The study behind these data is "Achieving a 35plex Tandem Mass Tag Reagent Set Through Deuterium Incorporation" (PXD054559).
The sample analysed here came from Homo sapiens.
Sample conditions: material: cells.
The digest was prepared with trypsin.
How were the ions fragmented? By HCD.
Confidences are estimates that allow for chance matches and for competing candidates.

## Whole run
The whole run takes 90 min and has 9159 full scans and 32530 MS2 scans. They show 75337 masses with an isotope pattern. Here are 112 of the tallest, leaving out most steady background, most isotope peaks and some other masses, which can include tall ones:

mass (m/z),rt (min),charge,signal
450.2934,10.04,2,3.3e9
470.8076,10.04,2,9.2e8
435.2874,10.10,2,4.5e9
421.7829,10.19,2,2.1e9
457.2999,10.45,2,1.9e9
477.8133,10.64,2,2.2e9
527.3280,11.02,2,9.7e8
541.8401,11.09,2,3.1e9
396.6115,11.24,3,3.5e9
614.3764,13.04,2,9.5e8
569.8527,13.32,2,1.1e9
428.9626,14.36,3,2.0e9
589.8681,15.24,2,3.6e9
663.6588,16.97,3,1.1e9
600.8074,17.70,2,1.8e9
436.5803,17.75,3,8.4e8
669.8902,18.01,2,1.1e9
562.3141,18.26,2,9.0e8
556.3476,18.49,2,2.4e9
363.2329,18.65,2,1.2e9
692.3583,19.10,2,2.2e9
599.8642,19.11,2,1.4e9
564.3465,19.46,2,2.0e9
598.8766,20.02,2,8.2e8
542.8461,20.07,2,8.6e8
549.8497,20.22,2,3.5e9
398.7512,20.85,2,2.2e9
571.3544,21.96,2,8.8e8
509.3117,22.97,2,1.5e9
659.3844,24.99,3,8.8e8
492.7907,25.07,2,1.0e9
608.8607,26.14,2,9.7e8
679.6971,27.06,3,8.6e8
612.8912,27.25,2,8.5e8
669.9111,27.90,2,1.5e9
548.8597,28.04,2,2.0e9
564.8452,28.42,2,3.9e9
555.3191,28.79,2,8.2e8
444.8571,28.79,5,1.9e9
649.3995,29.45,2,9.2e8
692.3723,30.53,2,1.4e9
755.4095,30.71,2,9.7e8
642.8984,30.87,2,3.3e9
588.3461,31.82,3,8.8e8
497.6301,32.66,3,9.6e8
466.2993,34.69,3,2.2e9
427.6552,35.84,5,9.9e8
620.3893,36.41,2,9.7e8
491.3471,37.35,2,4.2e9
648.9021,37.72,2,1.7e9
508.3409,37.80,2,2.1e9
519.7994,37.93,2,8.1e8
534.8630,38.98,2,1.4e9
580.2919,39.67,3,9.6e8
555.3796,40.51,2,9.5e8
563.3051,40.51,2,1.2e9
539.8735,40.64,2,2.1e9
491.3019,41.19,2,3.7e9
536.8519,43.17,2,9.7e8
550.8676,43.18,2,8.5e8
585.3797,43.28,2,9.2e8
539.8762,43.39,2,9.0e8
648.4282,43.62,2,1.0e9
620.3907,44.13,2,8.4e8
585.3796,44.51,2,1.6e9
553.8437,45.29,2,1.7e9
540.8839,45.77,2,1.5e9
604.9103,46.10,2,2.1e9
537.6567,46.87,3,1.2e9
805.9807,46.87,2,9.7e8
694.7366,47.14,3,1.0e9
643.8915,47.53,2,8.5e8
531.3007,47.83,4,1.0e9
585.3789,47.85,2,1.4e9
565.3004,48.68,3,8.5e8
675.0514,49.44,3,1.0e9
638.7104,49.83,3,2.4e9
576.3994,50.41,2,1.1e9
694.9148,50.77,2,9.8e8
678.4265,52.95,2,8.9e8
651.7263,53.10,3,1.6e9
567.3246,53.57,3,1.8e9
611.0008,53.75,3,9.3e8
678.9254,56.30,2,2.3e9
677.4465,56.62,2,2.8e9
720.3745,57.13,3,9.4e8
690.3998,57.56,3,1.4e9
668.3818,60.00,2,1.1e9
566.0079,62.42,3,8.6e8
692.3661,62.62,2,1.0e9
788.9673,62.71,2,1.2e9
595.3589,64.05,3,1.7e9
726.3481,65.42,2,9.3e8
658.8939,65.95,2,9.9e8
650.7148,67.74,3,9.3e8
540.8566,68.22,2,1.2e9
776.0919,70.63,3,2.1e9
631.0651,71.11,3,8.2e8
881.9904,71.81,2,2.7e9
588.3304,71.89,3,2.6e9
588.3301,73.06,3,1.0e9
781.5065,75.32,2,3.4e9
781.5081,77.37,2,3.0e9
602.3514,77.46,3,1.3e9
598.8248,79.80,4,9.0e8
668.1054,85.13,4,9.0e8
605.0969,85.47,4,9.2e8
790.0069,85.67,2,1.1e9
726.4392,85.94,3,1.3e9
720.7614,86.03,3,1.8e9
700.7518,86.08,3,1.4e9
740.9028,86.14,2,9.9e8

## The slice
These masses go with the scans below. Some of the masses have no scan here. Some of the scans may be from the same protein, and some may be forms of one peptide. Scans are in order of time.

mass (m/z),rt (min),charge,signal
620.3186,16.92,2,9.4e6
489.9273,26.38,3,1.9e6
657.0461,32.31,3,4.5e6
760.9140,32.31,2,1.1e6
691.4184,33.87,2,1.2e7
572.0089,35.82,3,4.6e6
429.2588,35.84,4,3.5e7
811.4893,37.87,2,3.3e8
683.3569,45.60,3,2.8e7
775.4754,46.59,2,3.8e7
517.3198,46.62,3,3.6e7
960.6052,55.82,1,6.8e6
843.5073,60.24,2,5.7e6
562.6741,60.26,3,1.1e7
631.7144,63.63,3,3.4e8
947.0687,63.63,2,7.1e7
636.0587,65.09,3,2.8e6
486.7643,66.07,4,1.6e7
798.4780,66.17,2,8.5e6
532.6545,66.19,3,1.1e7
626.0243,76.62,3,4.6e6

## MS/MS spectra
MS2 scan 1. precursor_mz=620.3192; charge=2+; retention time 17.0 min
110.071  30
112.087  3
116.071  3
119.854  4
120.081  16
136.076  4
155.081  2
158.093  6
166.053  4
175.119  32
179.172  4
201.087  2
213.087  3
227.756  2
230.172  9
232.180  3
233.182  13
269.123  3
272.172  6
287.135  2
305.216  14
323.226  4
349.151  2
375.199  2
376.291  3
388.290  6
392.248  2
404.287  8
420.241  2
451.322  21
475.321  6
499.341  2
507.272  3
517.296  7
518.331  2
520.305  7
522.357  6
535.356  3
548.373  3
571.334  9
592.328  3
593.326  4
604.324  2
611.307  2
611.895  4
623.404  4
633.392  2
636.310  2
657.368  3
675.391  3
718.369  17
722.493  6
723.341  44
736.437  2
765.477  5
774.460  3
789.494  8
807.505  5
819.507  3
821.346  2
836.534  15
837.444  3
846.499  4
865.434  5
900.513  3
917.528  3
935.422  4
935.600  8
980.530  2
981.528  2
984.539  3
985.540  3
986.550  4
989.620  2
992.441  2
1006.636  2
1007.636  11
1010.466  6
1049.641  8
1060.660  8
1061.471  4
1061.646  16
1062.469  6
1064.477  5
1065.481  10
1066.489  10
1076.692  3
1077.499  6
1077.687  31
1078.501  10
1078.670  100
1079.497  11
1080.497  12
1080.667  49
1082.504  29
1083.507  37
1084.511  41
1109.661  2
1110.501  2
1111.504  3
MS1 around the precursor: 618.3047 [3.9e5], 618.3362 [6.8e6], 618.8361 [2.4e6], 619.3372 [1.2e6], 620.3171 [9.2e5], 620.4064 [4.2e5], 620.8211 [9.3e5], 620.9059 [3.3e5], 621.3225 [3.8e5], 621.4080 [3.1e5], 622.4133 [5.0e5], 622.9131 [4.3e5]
Top candidate: [TMTpro]-PDSNFAER (confidence 0.95)
Protein: 2-hydroxyacyl-CoA lyase 1 (HACL1, Q9UJ83)
Fragment matches: imm. R-NH3 (112.09), imm. F (120.08), y1-NH3 (158.09), y1 (175.12), y2-NH3 (287.14), cleaved tag (305.22), y3 (375.20), b2 (517.30), b3 (604.32), prec-H2O^2 (611.31), y5 (636.31), b4 (718.37), y6 (723.34), y7-NH3 (821.35), a5 (837.44), b5 (865.43)

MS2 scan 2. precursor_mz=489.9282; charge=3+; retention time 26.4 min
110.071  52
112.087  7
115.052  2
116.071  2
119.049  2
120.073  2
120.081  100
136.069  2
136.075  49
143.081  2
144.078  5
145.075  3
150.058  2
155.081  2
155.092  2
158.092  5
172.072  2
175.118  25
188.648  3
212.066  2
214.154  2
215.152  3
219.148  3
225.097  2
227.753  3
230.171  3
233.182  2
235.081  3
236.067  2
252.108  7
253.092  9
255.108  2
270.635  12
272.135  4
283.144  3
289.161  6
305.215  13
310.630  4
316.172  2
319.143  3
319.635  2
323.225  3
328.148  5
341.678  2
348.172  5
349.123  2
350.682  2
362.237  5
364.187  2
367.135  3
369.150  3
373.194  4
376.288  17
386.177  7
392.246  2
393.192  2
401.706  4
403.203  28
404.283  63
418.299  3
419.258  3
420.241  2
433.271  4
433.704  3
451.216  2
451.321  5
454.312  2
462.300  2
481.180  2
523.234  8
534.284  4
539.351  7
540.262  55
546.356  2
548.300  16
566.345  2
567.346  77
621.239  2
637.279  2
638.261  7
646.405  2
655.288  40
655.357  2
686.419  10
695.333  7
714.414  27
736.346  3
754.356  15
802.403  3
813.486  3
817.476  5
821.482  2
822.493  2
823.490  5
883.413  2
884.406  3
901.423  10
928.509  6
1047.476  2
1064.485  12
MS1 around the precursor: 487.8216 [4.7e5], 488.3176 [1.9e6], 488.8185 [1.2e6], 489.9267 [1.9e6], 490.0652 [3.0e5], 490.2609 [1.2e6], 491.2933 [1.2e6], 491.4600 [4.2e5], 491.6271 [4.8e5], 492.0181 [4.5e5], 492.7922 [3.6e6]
Top candidate: [TMTpro]-VYFVDHNNR (confidence 0.99)
Protein: E3 ubiquitin-protein ligase SMURF2 (SMURF2, Q9HAU4)
Fragment matches: imm. H (110.07), imm. R-NH3 (112.09), imm. F (120.08), imm. Y (136.08), y1-NH3 (158.09), y1 (175.12), int(DH-CO) (225.10), int(HN) (252.11), int(DH) (253.09), y4^2 (270.64), y2-NH3 (272.14), y2 (289.16), cleaved tag (305.22), y5-H2O^2 (319.14), y5-NH3^2 (319.64), y5^2 (328.15), int(DHN) (367.14), a1 (376.29), y3-NH3 (386.18), y3 (403.20), b1 (404.28), y7^2 (451.22), int(DHNN) (481.18), y4-NH3 (523.23), a2 (539.35), y4 (540.26), b2 (567.35), y5-H2O (637.28), y5-NH3 (638.26), y5 (655.29), a3 (686.42), b3 (714.41), y6-H2O (736.35), y6 (754.36), b4 (813.49), y7-H2O (883.41), y7-NH3 (884.41), y7 (901.42), b5 (928.51), y8 (1064.49)

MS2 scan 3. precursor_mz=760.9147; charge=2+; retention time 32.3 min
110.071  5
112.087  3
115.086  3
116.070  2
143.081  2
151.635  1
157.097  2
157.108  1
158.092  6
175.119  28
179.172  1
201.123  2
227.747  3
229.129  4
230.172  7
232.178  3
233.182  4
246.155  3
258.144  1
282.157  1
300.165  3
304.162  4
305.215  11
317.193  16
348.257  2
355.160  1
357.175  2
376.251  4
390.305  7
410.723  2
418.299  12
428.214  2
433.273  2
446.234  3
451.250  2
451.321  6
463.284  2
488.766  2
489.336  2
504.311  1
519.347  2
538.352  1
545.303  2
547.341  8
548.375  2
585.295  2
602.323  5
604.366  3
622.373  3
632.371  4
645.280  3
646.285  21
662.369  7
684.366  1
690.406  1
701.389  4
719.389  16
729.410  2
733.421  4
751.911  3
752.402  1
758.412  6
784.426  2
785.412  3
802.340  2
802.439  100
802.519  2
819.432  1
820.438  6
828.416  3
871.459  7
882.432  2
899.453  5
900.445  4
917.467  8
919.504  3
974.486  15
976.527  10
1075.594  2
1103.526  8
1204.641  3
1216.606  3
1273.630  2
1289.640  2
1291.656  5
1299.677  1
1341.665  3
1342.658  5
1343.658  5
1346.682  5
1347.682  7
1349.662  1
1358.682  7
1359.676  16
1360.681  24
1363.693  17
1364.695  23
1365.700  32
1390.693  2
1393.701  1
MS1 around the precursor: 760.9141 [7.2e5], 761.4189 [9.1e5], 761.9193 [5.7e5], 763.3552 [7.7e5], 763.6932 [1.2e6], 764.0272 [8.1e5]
Top candidate: [TMTpro]-LEGN[Deamidated]TVGVEAAR (confidence 0.99)
Protein: Ran GTPase-activating protein 1 (RANGAP1, P46060)
Fragment matches: imm. R-NH3 (112.09), int(AA-CO) (115.09), int(AA) (143.08), int(VG) (157.10), y1-H2O (157.11), y1-NH3 (158.09), y1 (175.12), int(TV) (201.12), y2-NH3 (229.13), y2 (246.16), int(TVG) (258.14), y3-NH3 (300.17), cleaved tag (305.22), y3 (317.19), int(GVEA) (357.18), a1 (390.31), b1 (418.30), y4 (446.23), a2 (519.35), y5 (545.30), b2 (547.34), y6-NH3 (585.30), y6 (602.32), b3 (604.37), y7-NH3 (684.37), y7 (701.39), b4 (719.39), prec-H2O^2 (751.91), prec-NH3^2 (752.40), y8-H2O (784.43), y8-NH3 (785.41), y8 (802.44), b5 (820.44), y9-H2O (899.45), y9-NH3 (900.45), y9 (917.47), b6 (919.50), y10 (974.49), b7 (976.53), b8 (1075.59), y11 (1103.53), b9 (1204.64)

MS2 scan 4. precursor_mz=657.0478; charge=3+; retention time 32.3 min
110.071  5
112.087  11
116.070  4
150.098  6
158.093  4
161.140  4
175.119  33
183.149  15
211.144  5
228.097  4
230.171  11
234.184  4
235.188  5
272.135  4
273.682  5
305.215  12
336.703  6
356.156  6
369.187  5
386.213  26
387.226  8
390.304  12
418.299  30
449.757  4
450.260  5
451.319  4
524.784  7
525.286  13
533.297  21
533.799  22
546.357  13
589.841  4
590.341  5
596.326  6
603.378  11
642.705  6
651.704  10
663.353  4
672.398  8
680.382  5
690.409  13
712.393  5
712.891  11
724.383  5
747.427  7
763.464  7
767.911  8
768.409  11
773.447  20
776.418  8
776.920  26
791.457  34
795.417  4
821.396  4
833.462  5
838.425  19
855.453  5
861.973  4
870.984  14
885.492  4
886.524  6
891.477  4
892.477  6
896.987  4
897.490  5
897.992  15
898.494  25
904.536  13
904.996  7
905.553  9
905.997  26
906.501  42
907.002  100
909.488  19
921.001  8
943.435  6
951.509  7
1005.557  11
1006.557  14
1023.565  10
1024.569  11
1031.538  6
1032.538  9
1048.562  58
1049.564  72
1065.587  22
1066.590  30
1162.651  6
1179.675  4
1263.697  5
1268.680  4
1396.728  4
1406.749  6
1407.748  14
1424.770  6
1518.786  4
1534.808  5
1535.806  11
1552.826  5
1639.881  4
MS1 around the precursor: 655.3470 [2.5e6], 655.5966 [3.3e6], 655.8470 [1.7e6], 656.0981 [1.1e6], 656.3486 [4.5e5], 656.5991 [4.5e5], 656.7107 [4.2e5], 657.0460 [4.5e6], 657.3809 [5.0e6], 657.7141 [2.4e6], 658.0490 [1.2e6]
Top candidate: [TMTpro]-IQGSTIPINQARPNR (confidence 0.99)
Protein: Mitochondrial 10-formyltetrahydrofolate dehydrogenase (ALDH1L2, Q3SY69) (or a close relative)
Fragment matches: imm. R-NH3 (112.09), y1-NH3 (158.09), y1 (175.12), y2-NH3 (272.14), cleaved tag (305.22), y3-NH3 (369.19), y3 (386.21), a1 (390.30), b1 (418.30), y9-NH3^2 (524.78), y4-NH3 (525.29), y9^2 (533.30), y9^2 iso1 (533.80), b2 (546.36), y10^2 (589.84), y10^2 iso1 (590.34), y5-NH3 (596.33), b3 (603.38), b4-H2O (672.40), int(PINQAR) (680.38), b4 (690.41), y13^2 (712.39), y6-NH3 (724.38), a5 (763.46), y14-NH3^2 (767.91), y14-NH3^2 iso1 (768.41), b5-H2O (773.45), y14^2 (776.42), b5 (791.46), y7-NH3 (838.43), y7 (855.45), b6-H2O (886.52), b6 (904.54), y8-NH3 (951.51), y9-NH3 (1048.56), y9-NH3 iso1 (1049.56), y9 (1065.59), y13-NH3 (1406.75), y14-NH3 (1534.81)

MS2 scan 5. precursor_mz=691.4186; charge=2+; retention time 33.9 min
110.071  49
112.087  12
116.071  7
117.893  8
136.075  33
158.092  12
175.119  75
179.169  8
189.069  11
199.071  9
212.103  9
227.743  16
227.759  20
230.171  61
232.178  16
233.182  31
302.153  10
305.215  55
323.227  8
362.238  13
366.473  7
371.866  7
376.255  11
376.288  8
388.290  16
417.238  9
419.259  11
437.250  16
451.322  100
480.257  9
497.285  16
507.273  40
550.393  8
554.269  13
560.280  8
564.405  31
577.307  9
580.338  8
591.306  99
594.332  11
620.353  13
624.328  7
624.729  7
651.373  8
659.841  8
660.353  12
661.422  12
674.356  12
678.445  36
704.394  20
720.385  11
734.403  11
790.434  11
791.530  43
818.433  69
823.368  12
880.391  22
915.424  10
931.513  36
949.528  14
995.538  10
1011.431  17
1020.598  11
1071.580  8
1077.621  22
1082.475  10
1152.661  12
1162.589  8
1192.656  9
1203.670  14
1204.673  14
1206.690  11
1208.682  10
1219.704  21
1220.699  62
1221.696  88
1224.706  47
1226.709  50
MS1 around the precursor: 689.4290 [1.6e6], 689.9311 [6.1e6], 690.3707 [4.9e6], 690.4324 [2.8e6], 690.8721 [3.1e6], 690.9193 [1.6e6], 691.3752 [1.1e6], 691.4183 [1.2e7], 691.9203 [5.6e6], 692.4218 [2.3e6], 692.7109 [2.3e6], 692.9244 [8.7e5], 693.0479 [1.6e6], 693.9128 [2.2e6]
Top candidate: [TMTpro]-GGGDLNLK[TMTpro] (confidence 0.98)
Protein: Pre-mRNA-splicing factor CWC25 homolog (CWC25, Q9NXE8)
Fragment matches: cleaved tag (305.22), b1 (362.24), b2 (419.26), y1 (451.32), y2 (564.41), b4 (591.31), y3-NH3 (661.42), y3 (678.45), b5 (704.39), a6 (790.43), y4 (791.53), b6 (818.43), b7 (931.51), y7 (1020.60)

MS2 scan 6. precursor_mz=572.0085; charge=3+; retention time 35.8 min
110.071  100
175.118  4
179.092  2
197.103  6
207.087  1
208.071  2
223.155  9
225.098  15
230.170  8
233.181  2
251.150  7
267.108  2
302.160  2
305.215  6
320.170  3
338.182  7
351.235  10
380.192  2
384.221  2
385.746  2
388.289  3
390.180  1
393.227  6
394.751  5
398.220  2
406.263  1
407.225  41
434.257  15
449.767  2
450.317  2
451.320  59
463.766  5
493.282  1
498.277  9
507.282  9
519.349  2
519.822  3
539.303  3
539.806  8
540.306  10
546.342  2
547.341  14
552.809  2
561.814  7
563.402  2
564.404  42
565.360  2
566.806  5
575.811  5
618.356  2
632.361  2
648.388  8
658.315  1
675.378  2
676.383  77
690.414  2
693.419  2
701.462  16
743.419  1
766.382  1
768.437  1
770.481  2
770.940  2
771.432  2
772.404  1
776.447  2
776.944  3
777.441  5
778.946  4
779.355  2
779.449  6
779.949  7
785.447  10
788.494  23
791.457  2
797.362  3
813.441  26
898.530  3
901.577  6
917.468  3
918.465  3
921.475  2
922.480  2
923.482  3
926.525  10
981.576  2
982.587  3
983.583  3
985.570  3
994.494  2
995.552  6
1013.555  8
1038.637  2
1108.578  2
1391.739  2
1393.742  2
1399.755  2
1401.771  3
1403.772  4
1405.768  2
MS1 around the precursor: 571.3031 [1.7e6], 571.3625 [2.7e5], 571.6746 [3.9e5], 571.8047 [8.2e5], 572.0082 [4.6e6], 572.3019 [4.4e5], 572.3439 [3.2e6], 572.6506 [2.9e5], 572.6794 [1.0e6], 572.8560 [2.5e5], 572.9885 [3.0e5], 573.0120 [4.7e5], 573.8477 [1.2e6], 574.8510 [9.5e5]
Top candidate: [TMTpro]-ELEHLSHIK[TMTpro] (confidence 0.99)
Protein: THO complex subunit 7 (THOC7, Q6I9Y2)
Fragment matches: imm. H (110.07), int(SH-CO) (197.10), int(SH-H2O) (207.09), int(HL-CO) (223.16), int(SH) (225.10), int(HL) (251.15), int(EH) (267.11), cleaved tag (305.22), int(HLS-H2O) (320.17), int(HLS) (338.18), y3^2 (351.24), int(LEH) (380.19), y4-H2O^2 (385.75), y4^2 (394.75), b4-H2O^2 (398.22), a1 (406.26), b4^2 (407.23), b1 (434.26), y1 (451.32), b5^2 (463.77), b6-H2O^2 (498.28), b6^2 (507.28), a2 (519.35), y6^2 (519.82), b2 (547.34), y2 (564.40), b7-H2O^2 (566.81), b7^2 (575.81), a3 (648.39), b3 (676.38), y3 (701.46), y4-H2O (770.48), a4 (785.45), y4 (788.49), b4 (813.44), a5 (898.53), y5 (901.58), b5 (926.53), b6-H2O (995.55), b6 (1013.56), y6 (1038.64)

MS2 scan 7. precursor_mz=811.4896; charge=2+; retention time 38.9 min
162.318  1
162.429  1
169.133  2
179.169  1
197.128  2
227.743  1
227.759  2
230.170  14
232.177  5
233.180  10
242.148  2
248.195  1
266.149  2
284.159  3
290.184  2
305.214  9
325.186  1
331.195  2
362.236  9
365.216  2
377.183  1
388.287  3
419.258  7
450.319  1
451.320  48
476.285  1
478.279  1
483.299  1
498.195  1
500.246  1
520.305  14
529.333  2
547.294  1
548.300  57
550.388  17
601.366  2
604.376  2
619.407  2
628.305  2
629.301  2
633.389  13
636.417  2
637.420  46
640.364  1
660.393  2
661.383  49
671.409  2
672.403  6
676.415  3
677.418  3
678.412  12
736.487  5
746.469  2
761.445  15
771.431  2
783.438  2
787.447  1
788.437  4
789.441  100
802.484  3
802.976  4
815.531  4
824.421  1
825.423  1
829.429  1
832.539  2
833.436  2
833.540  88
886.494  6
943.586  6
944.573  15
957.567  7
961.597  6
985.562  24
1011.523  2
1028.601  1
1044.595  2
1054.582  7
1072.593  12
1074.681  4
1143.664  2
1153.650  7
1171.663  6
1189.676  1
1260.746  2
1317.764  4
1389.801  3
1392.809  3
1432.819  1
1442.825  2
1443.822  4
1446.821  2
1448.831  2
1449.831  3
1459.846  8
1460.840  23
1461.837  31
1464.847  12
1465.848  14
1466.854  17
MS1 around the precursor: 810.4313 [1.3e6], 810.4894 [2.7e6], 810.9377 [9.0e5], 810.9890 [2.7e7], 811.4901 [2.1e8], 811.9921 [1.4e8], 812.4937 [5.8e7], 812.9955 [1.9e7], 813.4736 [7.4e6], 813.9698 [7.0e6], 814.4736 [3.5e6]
Top candidate: [TMTpro]-GGEIQPVSVK[TMTpro] (confidence 0.99)
Protein: 10 kDa heat shock protein, mitochondrial (HSPE1, P61604)
Fragment matches: int(PV-CO) (169.13), int(PV) (197.13), int(IQ) (242.15), int(PVS-H2O) (266.15), int(PVS) (284.16), cleaved tag (305.21), int(QPV) (325.19), b1 (362.24), b2 (419.26), y1 (451.32), a3 (520.31), y7-NH3^2 (529.33), b3 (548.30), y2 (550.39), y3-H2O (619.41), a4 (633.39), y3 (637.42), b4 (661.38), y4 (736.49), a5 (761.45), b5-H2O (771.43), b5 (789.44), prec-H2O^2 (802.48), prec-NH3^2 (802.98), y5-H2O (815.53), y5 (833.54), b6 (886.49), y6-H2O (943.59), y6-NH3 (944.57), a7 (957.57), y6 (961.60), b7 (985.56), a8 (1044.60), b8-H2O (1054.58), b8 (1072.59), y7 (1074.68), a9 (1143.66), b9-H2O (1153.65), b9 (1171.66), y9 (1260.75)

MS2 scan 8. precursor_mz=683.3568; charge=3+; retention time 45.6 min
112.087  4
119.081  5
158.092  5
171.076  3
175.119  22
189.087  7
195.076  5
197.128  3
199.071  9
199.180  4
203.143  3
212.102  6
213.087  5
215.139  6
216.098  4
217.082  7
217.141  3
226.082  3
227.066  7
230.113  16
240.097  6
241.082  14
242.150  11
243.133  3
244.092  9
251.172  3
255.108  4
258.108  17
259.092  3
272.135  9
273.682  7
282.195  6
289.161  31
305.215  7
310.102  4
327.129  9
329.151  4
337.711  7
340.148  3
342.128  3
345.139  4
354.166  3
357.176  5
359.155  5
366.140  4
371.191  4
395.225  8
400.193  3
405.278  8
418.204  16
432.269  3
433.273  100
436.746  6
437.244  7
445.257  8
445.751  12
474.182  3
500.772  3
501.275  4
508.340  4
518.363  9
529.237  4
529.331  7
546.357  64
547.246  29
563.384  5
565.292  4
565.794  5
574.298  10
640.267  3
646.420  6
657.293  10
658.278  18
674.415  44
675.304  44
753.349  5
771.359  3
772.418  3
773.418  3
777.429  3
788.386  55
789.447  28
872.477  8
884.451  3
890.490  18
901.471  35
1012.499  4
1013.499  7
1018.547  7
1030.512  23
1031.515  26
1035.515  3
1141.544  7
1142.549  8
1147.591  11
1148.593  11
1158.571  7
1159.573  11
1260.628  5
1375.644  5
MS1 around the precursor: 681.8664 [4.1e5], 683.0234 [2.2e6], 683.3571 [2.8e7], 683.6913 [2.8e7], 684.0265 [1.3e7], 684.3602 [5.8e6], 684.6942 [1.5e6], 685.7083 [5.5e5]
Top candidate: [TMTpro]-QLQDTQELLQEENR (confidence 0.99)
Protein: Myosin-9 (MYH9, P35579)
Fragment matches: imm. R-NH3 (112.09), y1-NH3 (158.09), y1 (175.12), int(DT-CO) (189.09), int(DT-H2O) (199.07), int(TQ-H2O) (212.10), int(EL-CO) (215.14), int(QD-CO) (216.10), int(DT) (217.08), int(TQ) (230.11), int(QE-H2O) (240.10), int(EE-H2O) (241.08), int(LQ) (242.15), int(EL) (243.13), int(QD) (244.09), int(QE) (258.11), int(EE) (259.09), y2-NH3 (272.14), y2 (289.16), cleaved tag (305.22), int(QDT-H2O) (327.13), y5-H2O^2 (329.15), int(QDT) (345.14), int(LQD) (357.18), int(TQE) (359.16), int(QEL) (371.19), y3-H2O (400.19), a1 (405.28), y3 (418.20), b1 (433.27), int(DTQE) (474.18), a2 (518.36), y4-H2O (529.24), b2-NH3 (529.33), b2 (546.36), y4 (547.25), a3 (646.42), y5-H2O (657.29), y5-NH3 (658.28), b3 (674.42), y5 (675.30), y6-NH3 (771.36), b4-NH3 (772.42), y6 (788.39), b4 (789.45), b5-H2O (872.48), y7-NH3 (884.45), b5 (890.49), y7 (901.47), y8-H2O (1012.50), b6 (1018.55), y8 (1030.51), y8 iso1 (1031.52), y9-NH3 (1141.54), y9-NH3 iso1 (1142.55), b7 (1147.59), b7 iso1 (1148.59), y9 (1158.57)

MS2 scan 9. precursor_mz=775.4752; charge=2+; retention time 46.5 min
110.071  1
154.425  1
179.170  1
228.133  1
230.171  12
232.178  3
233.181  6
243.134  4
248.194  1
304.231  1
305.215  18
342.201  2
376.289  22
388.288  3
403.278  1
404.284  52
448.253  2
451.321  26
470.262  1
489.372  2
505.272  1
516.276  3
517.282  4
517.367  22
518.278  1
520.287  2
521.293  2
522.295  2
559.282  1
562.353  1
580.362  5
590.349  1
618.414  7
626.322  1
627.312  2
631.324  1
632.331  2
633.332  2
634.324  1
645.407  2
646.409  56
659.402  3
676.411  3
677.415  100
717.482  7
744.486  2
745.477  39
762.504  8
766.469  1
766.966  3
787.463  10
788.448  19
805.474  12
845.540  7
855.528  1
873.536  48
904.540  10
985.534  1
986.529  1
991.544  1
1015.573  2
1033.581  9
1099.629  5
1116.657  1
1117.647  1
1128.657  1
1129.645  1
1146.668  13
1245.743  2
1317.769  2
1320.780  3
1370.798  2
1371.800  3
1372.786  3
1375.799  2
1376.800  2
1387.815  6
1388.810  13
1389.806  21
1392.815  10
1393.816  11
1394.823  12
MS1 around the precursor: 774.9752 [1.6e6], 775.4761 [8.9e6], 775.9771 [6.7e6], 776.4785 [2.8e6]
Top candidate: [TMTpro]-VLEVQPEK[TMTpro] (confidence 0.99)
Protein: Pumilio homolog 3 (PUM3, Q15397)
Fragment matches: int(VQ) (228.13), int(LE) (243.13), cleaved tag (305.22), int(LEV) (342.20), a1 (376.29), b1 (404.28), y1 (451.32), int(LEVQ) (470.26), a2 (489.37), b2 (517.37), y2-H2O (562.35), y2 (580.36), a3 (618.41), b3 (646.41), y3-H2O (659.40), y3 (677.42), a4 (717.48), b4 (745.48), prec-H2O^2 (766.47), prec-NH3^2 (766.97), y4-H2O (787.46), y4-NH3 (788.45), y4 (805.47), a5 (845.54), b5-H2O (855.53), b5 (873.54), y5 (904.54), y6-H2O (1015.57), y6 (1033.58), b7 (1099.63), y7-H2O (1128.66), y7-NH3 (1129.65), y7 (1146.67)

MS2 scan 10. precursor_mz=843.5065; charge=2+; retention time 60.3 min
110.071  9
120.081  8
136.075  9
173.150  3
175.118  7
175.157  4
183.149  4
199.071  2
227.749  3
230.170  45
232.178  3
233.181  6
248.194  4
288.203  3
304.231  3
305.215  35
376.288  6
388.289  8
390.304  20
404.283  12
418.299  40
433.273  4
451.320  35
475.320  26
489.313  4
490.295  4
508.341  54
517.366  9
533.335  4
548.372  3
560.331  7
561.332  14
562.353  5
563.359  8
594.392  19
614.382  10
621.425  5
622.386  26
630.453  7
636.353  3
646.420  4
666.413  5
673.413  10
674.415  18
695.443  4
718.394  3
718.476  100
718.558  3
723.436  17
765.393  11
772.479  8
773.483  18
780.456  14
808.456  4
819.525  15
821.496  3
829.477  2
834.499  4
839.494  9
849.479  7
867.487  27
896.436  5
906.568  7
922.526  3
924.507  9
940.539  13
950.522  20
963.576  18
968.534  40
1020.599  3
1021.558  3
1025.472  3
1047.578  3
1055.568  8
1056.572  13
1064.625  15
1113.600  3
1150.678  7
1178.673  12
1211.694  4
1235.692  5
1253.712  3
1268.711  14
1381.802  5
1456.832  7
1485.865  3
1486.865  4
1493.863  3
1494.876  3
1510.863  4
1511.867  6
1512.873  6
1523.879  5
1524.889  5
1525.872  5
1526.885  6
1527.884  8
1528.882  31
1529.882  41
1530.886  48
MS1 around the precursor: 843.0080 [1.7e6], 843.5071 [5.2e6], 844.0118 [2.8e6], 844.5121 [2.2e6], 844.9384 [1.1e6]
Top candidate: [TMTpro]-LGFTGSTPIGK[TMTpro] (confidence 0.99)
Protein: Mitochondrial 10-formyltetrahydrofolate dehydrogenase (ALDH1L2, Q3SY69)
Fragment matches: imm. F (120.08), cleaved tag (305.22), a1 (390.30), b1 (418.30), y1 (451.32), b2 (475.32), y2 (508.34), a3 (594.39), y3 (621.43), b3 (622.39), a4 (695.44), y4 (718.48), b4 (723.44), b5 (780.46), y5 (819.53), prec-H2O^2 (834.50), a6 (839.49), b6-H2O (849.48), b6 (867.49), a7 (940.54), b7-H2O (950.52), y7 (963.58), b7 (968.53), b8-H2O (1047.58), y8 (1064.63), a9 (1150.68), b9 (1178.67), y9 (1211.69), b10 (1235.69), y10 (1268.71)

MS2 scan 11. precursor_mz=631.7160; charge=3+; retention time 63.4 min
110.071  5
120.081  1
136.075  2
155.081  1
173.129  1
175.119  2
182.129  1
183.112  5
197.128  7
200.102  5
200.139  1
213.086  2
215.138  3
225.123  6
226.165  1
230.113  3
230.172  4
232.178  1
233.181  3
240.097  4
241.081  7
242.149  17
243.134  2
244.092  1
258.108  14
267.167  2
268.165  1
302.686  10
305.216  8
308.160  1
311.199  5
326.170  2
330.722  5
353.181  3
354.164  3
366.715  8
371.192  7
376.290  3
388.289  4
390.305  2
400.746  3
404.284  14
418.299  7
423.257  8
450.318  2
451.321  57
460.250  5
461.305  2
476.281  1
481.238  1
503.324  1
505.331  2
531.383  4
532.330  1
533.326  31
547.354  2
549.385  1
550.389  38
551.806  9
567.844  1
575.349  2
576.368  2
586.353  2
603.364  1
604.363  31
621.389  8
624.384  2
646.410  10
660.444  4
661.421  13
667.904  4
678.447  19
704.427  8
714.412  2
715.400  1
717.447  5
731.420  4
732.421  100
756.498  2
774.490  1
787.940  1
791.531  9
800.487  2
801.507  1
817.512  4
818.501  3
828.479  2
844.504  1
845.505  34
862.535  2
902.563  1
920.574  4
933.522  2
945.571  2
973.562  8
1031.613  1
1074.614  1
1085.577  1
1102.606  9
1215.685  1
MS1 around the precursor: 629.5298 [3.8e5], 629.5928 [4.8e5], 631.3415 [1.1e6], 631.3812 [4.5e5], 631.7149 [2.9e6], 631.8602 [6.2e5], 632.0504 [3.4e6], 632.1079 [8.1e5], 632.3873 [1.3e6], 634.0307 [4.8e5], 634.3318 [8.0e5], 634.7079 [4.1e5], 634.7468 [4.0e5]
Top candidate: [TMTpro]-VEAQLQELQVK[TMTpro] (confidence 0.99)
Protein: Myosin-9 (MYH9, P35579)
Fragment matches: int(AQ) (200.10), int(EL-CO) (215.14), int(EL-H2O) (225.12), y1^2 (226.17), int(QE-CO) (230.11), int(QE-H2O) (240.10), int(QL) (242.15), int(EL) (243.13), int(QE) (258.11), cleaved tag (305.22), int(LQE-H2O) (353.18), int(LQE) (371.19), a1 (376.29), b1 (404.28), y1 (451.32), a2 (505.33), b2 (533.33), y2 (550.39), a3 (576.37), b3-H2O (586.35), b3 (604.36), y3-NH3 (661.42), y3 (678.45), a4 (704.43), b4-H2O (714.41), b4-NH3 (715.40), b4 (732.42), y4 (791.53), a5 (817.51), b5-NH3 (828.48), b5 (845.51), y5-H2O (902.56), y5 (920.57), a6 (945.57), b6 (973.56), y6-NH3 (1031.61), a7 (1074.61), b7-NH3 (1085.58), b7 (1102.61), b8 (1215.69)

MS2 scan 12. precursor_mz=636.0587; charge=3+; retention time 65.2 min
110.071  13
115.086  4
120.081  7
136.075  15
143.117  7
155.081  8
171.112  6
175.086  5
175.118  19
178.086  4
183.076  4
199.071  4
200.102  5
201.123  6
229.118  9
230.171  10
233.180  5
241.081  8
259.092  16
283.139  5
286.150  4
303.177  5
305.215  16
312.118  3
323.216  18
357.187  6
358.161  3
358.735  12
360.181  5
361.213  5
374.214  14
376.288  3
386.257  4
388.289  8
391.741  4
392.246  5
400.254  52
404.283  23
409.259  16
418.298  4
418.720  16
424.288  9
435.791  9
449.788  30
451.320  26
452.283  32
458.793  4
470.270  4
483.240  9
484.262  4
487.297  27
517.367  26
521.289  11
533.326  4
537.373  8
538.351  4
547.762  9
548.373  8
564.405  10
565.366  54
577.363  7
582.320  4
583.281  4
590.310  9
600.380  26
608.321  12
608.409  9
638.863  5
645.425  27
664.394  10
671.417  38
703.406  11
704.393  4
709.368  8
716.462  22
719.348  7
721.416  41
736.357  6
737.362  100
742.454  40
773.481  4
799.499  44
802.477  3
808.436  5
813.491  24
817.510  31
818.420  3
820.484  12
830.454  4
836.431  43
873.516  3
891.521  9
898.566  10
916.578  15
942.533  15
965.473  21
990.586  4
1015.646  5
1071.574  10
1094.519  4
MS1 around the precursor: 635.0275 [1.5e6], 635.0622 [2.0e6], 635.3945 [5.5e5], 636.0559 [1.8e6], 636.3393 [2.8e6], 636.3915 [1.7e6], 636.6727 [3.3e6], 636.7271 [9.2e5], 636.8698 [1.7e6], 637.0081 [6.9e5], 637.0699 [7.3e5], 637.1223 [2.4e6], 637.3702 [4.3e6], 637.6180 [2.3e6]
Top candidate: [TMTpro]-VLQATVVAVGS[Dehydrated]GSK[TMTpro] (confidence 0.60); else [TMTpro]-VLQATVVAVGSGS[Dehydrated]K[TMTpro] (confidence 0.25)
Protein: 10 kDa heat shock protein, mitochondrial (HSPE1, P61604)
Fragment matches for the leading candidate: int(VGS[Dehydrated]G) (283.14), cleaved tag (305.22), y5^2 (361.21), a1 (376.29), b1 (404.28), y1 (451.32), b2 (517.37), y2 (538.35), y3-H2O (577.36), b3 (645.43), y4 (664.39), y5-H2O (703.41), y5-NH3 (704.39), b4 (716.46), y5 (721.42), b5-H2O (799.50), y6-H2O (802.48), b5 (817.51), y6 (820.48), y7-H2O (873.52), y7 (891.52), b6-H2O (898.57), b6 (916.58), y8 (990.59), b7 (1015.65)

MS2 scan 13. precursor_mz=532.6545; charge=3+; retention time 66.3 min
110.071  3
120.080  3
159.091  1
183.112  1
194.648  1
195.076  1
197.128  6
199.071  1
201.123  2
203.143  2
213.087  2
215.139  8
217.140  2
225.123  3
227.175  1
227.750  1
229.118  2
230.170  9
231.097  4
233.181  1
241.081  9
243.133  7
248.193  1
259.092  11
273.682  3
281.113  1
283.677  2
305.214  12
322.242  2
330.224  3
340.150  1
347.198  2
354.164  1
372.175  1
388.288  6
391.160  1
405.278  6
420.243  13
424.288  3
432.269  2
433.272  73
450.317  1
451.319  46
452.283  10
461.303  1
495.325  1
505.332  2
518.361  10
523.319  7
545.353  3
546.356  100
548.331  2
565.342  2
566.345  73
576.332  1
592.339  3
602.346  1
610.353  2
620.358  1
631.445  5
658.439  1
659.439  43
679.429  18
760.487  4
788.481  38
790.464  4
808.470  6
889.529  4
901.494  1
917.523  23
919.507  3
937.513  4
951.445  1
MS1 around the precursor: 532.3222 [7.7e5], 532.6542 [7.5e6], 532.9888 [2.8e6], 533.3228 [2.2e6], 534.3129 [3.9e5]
Top candidate: [TMTpro]-QLLEELDK[TMTpro] (confidence 0.99)
Protein: 2-hydroxyacyl-CoA lyase 1 (HACL1, Q9UJ83)
Fragment matches: int(LD-CO) (201.12), int(LE-CO) (215.14), int(LE-H2O) (225.12), int(LL) (227.18), int(LD) (229.12), int(EE-CO) (231.10), int(EE-H2O) (241.08), int(LE) (243.13), int(EE) (259.09), y2^2 (283.68), cleaved tag (305.21), int(LEE-H2O) (354.16), int(LEE) (372.18), a1 (405.28), b1 (433.27), y1 (451.32), a2 (518.36), b2 (546.36), y2-H2O (548.33), y2 (566.35), a3 (631.45), b3 (659.44), y3 (679.43), a4 (760.49), b4 (788.48), y4-H2O (790.46), y4 (808.47), a5 (889.53), b5 (917.52), y5-H2O (919.51), y5 (937.51)

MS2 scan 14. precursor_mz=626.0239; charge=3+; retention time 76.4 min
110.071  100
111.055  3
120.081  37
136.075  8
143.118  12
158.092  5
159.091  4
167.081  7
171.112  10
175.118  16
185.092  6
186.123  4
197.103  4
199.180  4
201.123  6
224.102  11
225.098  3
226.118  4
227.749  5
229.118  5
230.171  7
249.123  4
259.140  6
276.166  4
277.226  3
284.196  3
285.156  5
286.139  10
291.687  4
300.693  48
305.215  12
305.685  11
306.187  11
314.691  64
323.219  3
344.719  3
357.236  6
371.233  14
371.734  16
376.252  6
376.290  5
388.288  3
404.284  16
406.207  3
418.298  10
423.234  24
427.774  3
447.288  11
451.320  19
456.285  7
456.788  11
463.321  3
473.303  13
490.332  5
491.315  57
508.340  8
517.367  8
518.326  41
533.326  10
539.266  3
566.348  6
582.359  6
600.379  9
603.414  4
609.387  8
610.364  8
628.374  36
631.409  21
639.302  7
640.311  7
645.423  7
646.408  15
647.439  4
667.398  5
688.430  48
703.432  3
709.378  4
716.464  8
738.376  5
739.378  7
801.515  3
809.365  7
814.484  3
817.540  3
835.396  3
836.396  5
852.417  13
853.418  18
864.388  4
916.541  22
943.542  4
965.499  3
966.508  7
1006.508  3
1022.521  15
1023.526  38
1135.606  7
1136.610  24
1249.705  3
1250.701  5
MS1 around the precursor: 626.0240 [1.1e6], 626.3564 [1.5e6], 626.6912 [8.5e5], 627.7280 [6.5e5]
Top candidate: [TMTpro]-VSHLLGINVTDFTR (confidence 0.99)
Protein: Myosin-9 (MYH9, P35579)
Fragment matches: imm. H (110.07), imm. F (120.08), int(LG-CO) (143.12), y1-NH3 (158.09), int(LG) (171.11), y1 (175.12), int(SH-CO) (197.10), int(VT) (201.12), int(SH) (225.10), int(FT) (249.12), y2-NH3 (259.14), y2 (276.17), int(LLG) (284.20), int(GIN) (285.16), cleaved tag (305.22), b3-H2O^2 (305.69), b3^2 (314.69), b4^2 (371.23), a1 (376.29), b1 (404.28), y3-NH3 (406.21), y3 (423.23), b5^2 (427.77), b6^2 (456.29), a2 (463.32), b2-H2O (473.30), b2 (491.32), a3 (600.38), b3-H2O (610.36), b3 (628.37), y5 (639.30), y6 (738.38), y7-NH3 (835.40), y7 (852.42), y8 (965.50), y9 (1022.52), y10 (1135.61)

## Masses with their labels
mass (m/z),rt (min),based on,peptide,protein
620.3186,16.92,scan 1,[TMTpro]-PDSNFAER,HACL1
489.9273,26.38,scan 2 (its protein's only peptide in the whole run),[TMTpro]-VYFVDHNNR,SMURF2 (rests on one peptide)
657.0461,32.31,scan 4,[TMTpro]-IQGSTIPINQARPNR,ALDH1L2 (or a close relative)
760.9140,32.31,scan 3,[TMTpro]-LEGN[Deamidated]TVGVEAAR,RANGAP1
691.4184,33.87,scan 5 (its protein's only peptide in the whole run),[TMTpro]-GGGDLNLK[TMTpro],CWC25 (rests on one peptide)
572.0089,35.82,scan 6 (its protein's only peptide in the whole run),[TMTpro]-ELEHLSHIK[TMTpro],THOC7 (rests on one peptide)
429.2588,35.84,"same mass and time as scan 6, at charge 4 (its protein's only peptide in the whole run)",[TMTpro]-ELEHLSHIK[TMTpro],THOC7 (rests on one peptide)
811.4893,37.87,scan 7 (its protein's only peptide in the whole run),[TMTpro]-GGEIQPVSVK[TMTpro],HSPE1 (rests on one peptide)
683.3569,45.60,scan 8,[TMTpro]-QLQDTQELLQEENR,MYH9
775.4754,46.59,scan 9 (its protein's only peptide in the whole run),[TMTpro]-VLEVQPEK[TMTpro],PUM3 (rests on one peptide)
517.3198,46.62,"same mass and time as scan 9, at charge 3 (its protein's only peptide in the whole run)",[TMTpro]-VLEVQPEK[TMTpro],PUM3 (rests on one peptide)
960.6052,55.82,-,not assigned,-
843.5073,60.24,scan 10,[TMTpro]-LGFTGSTPIGK[TMTpro],ALDH1L2
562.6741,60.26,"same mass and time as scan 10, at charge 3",[TMTpro]-LGFTGSTPIGK[TMTpro],ALDH1L2
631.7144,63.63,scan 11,[TMTpro]-VEAQLQELQVK[TMTpro],MYH9
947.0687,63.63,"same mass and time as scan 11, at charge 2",[TMTpro]-VEAQLQELQVK[TMTpro],MYH9
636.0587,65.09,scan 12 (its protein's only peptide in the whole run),[TMTpro]-VLQATVVAVGS[Dehydrated]GSK[TMTpro] (site uncertain),HSPE1 (rests on one peptide)
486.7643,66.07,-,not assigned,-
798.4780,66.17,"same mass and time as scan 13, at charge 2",[TMTpro]-QLLEELDK[TMTpro],HACL1
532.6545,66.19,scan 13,[TMTpro]-QLLEELDK[TMTpro],HACL1
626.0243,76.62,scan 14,[TMTpro]-VSHLLGINVTDFTR,MYH9

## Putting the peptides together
- Scans 1 and 13: 2 peptides of 2-hydroxyacyl-CoA lyase 1 (HACL1, Q9UJ83). These scans cover residues 2-9 and 331-338 of its 578 residues.
- Scans 4 and 10: 2 peptides of Mitochondrial 10-formyltetrahydrofolate dehydrogenase (ALDH1L2, Q3SY69). These scans cover residues 561-575 and 667-677 of its 923 residues. 1 of the peptides could also come from a close relative.
- Scans 7 and 12: 2 peptides of 10 kDa heat shock protein, mitochondrial (HSPE1, P61604). These scans cover residues 41-54 and 57-66 of its 102 residues.
- Scans 8, 11 and 14: 3 peptides of Myosin-9 (MYH9, P35579). These scans cover residues 374-387, 1250-1260 and 1309-1322 of its 1960 residues.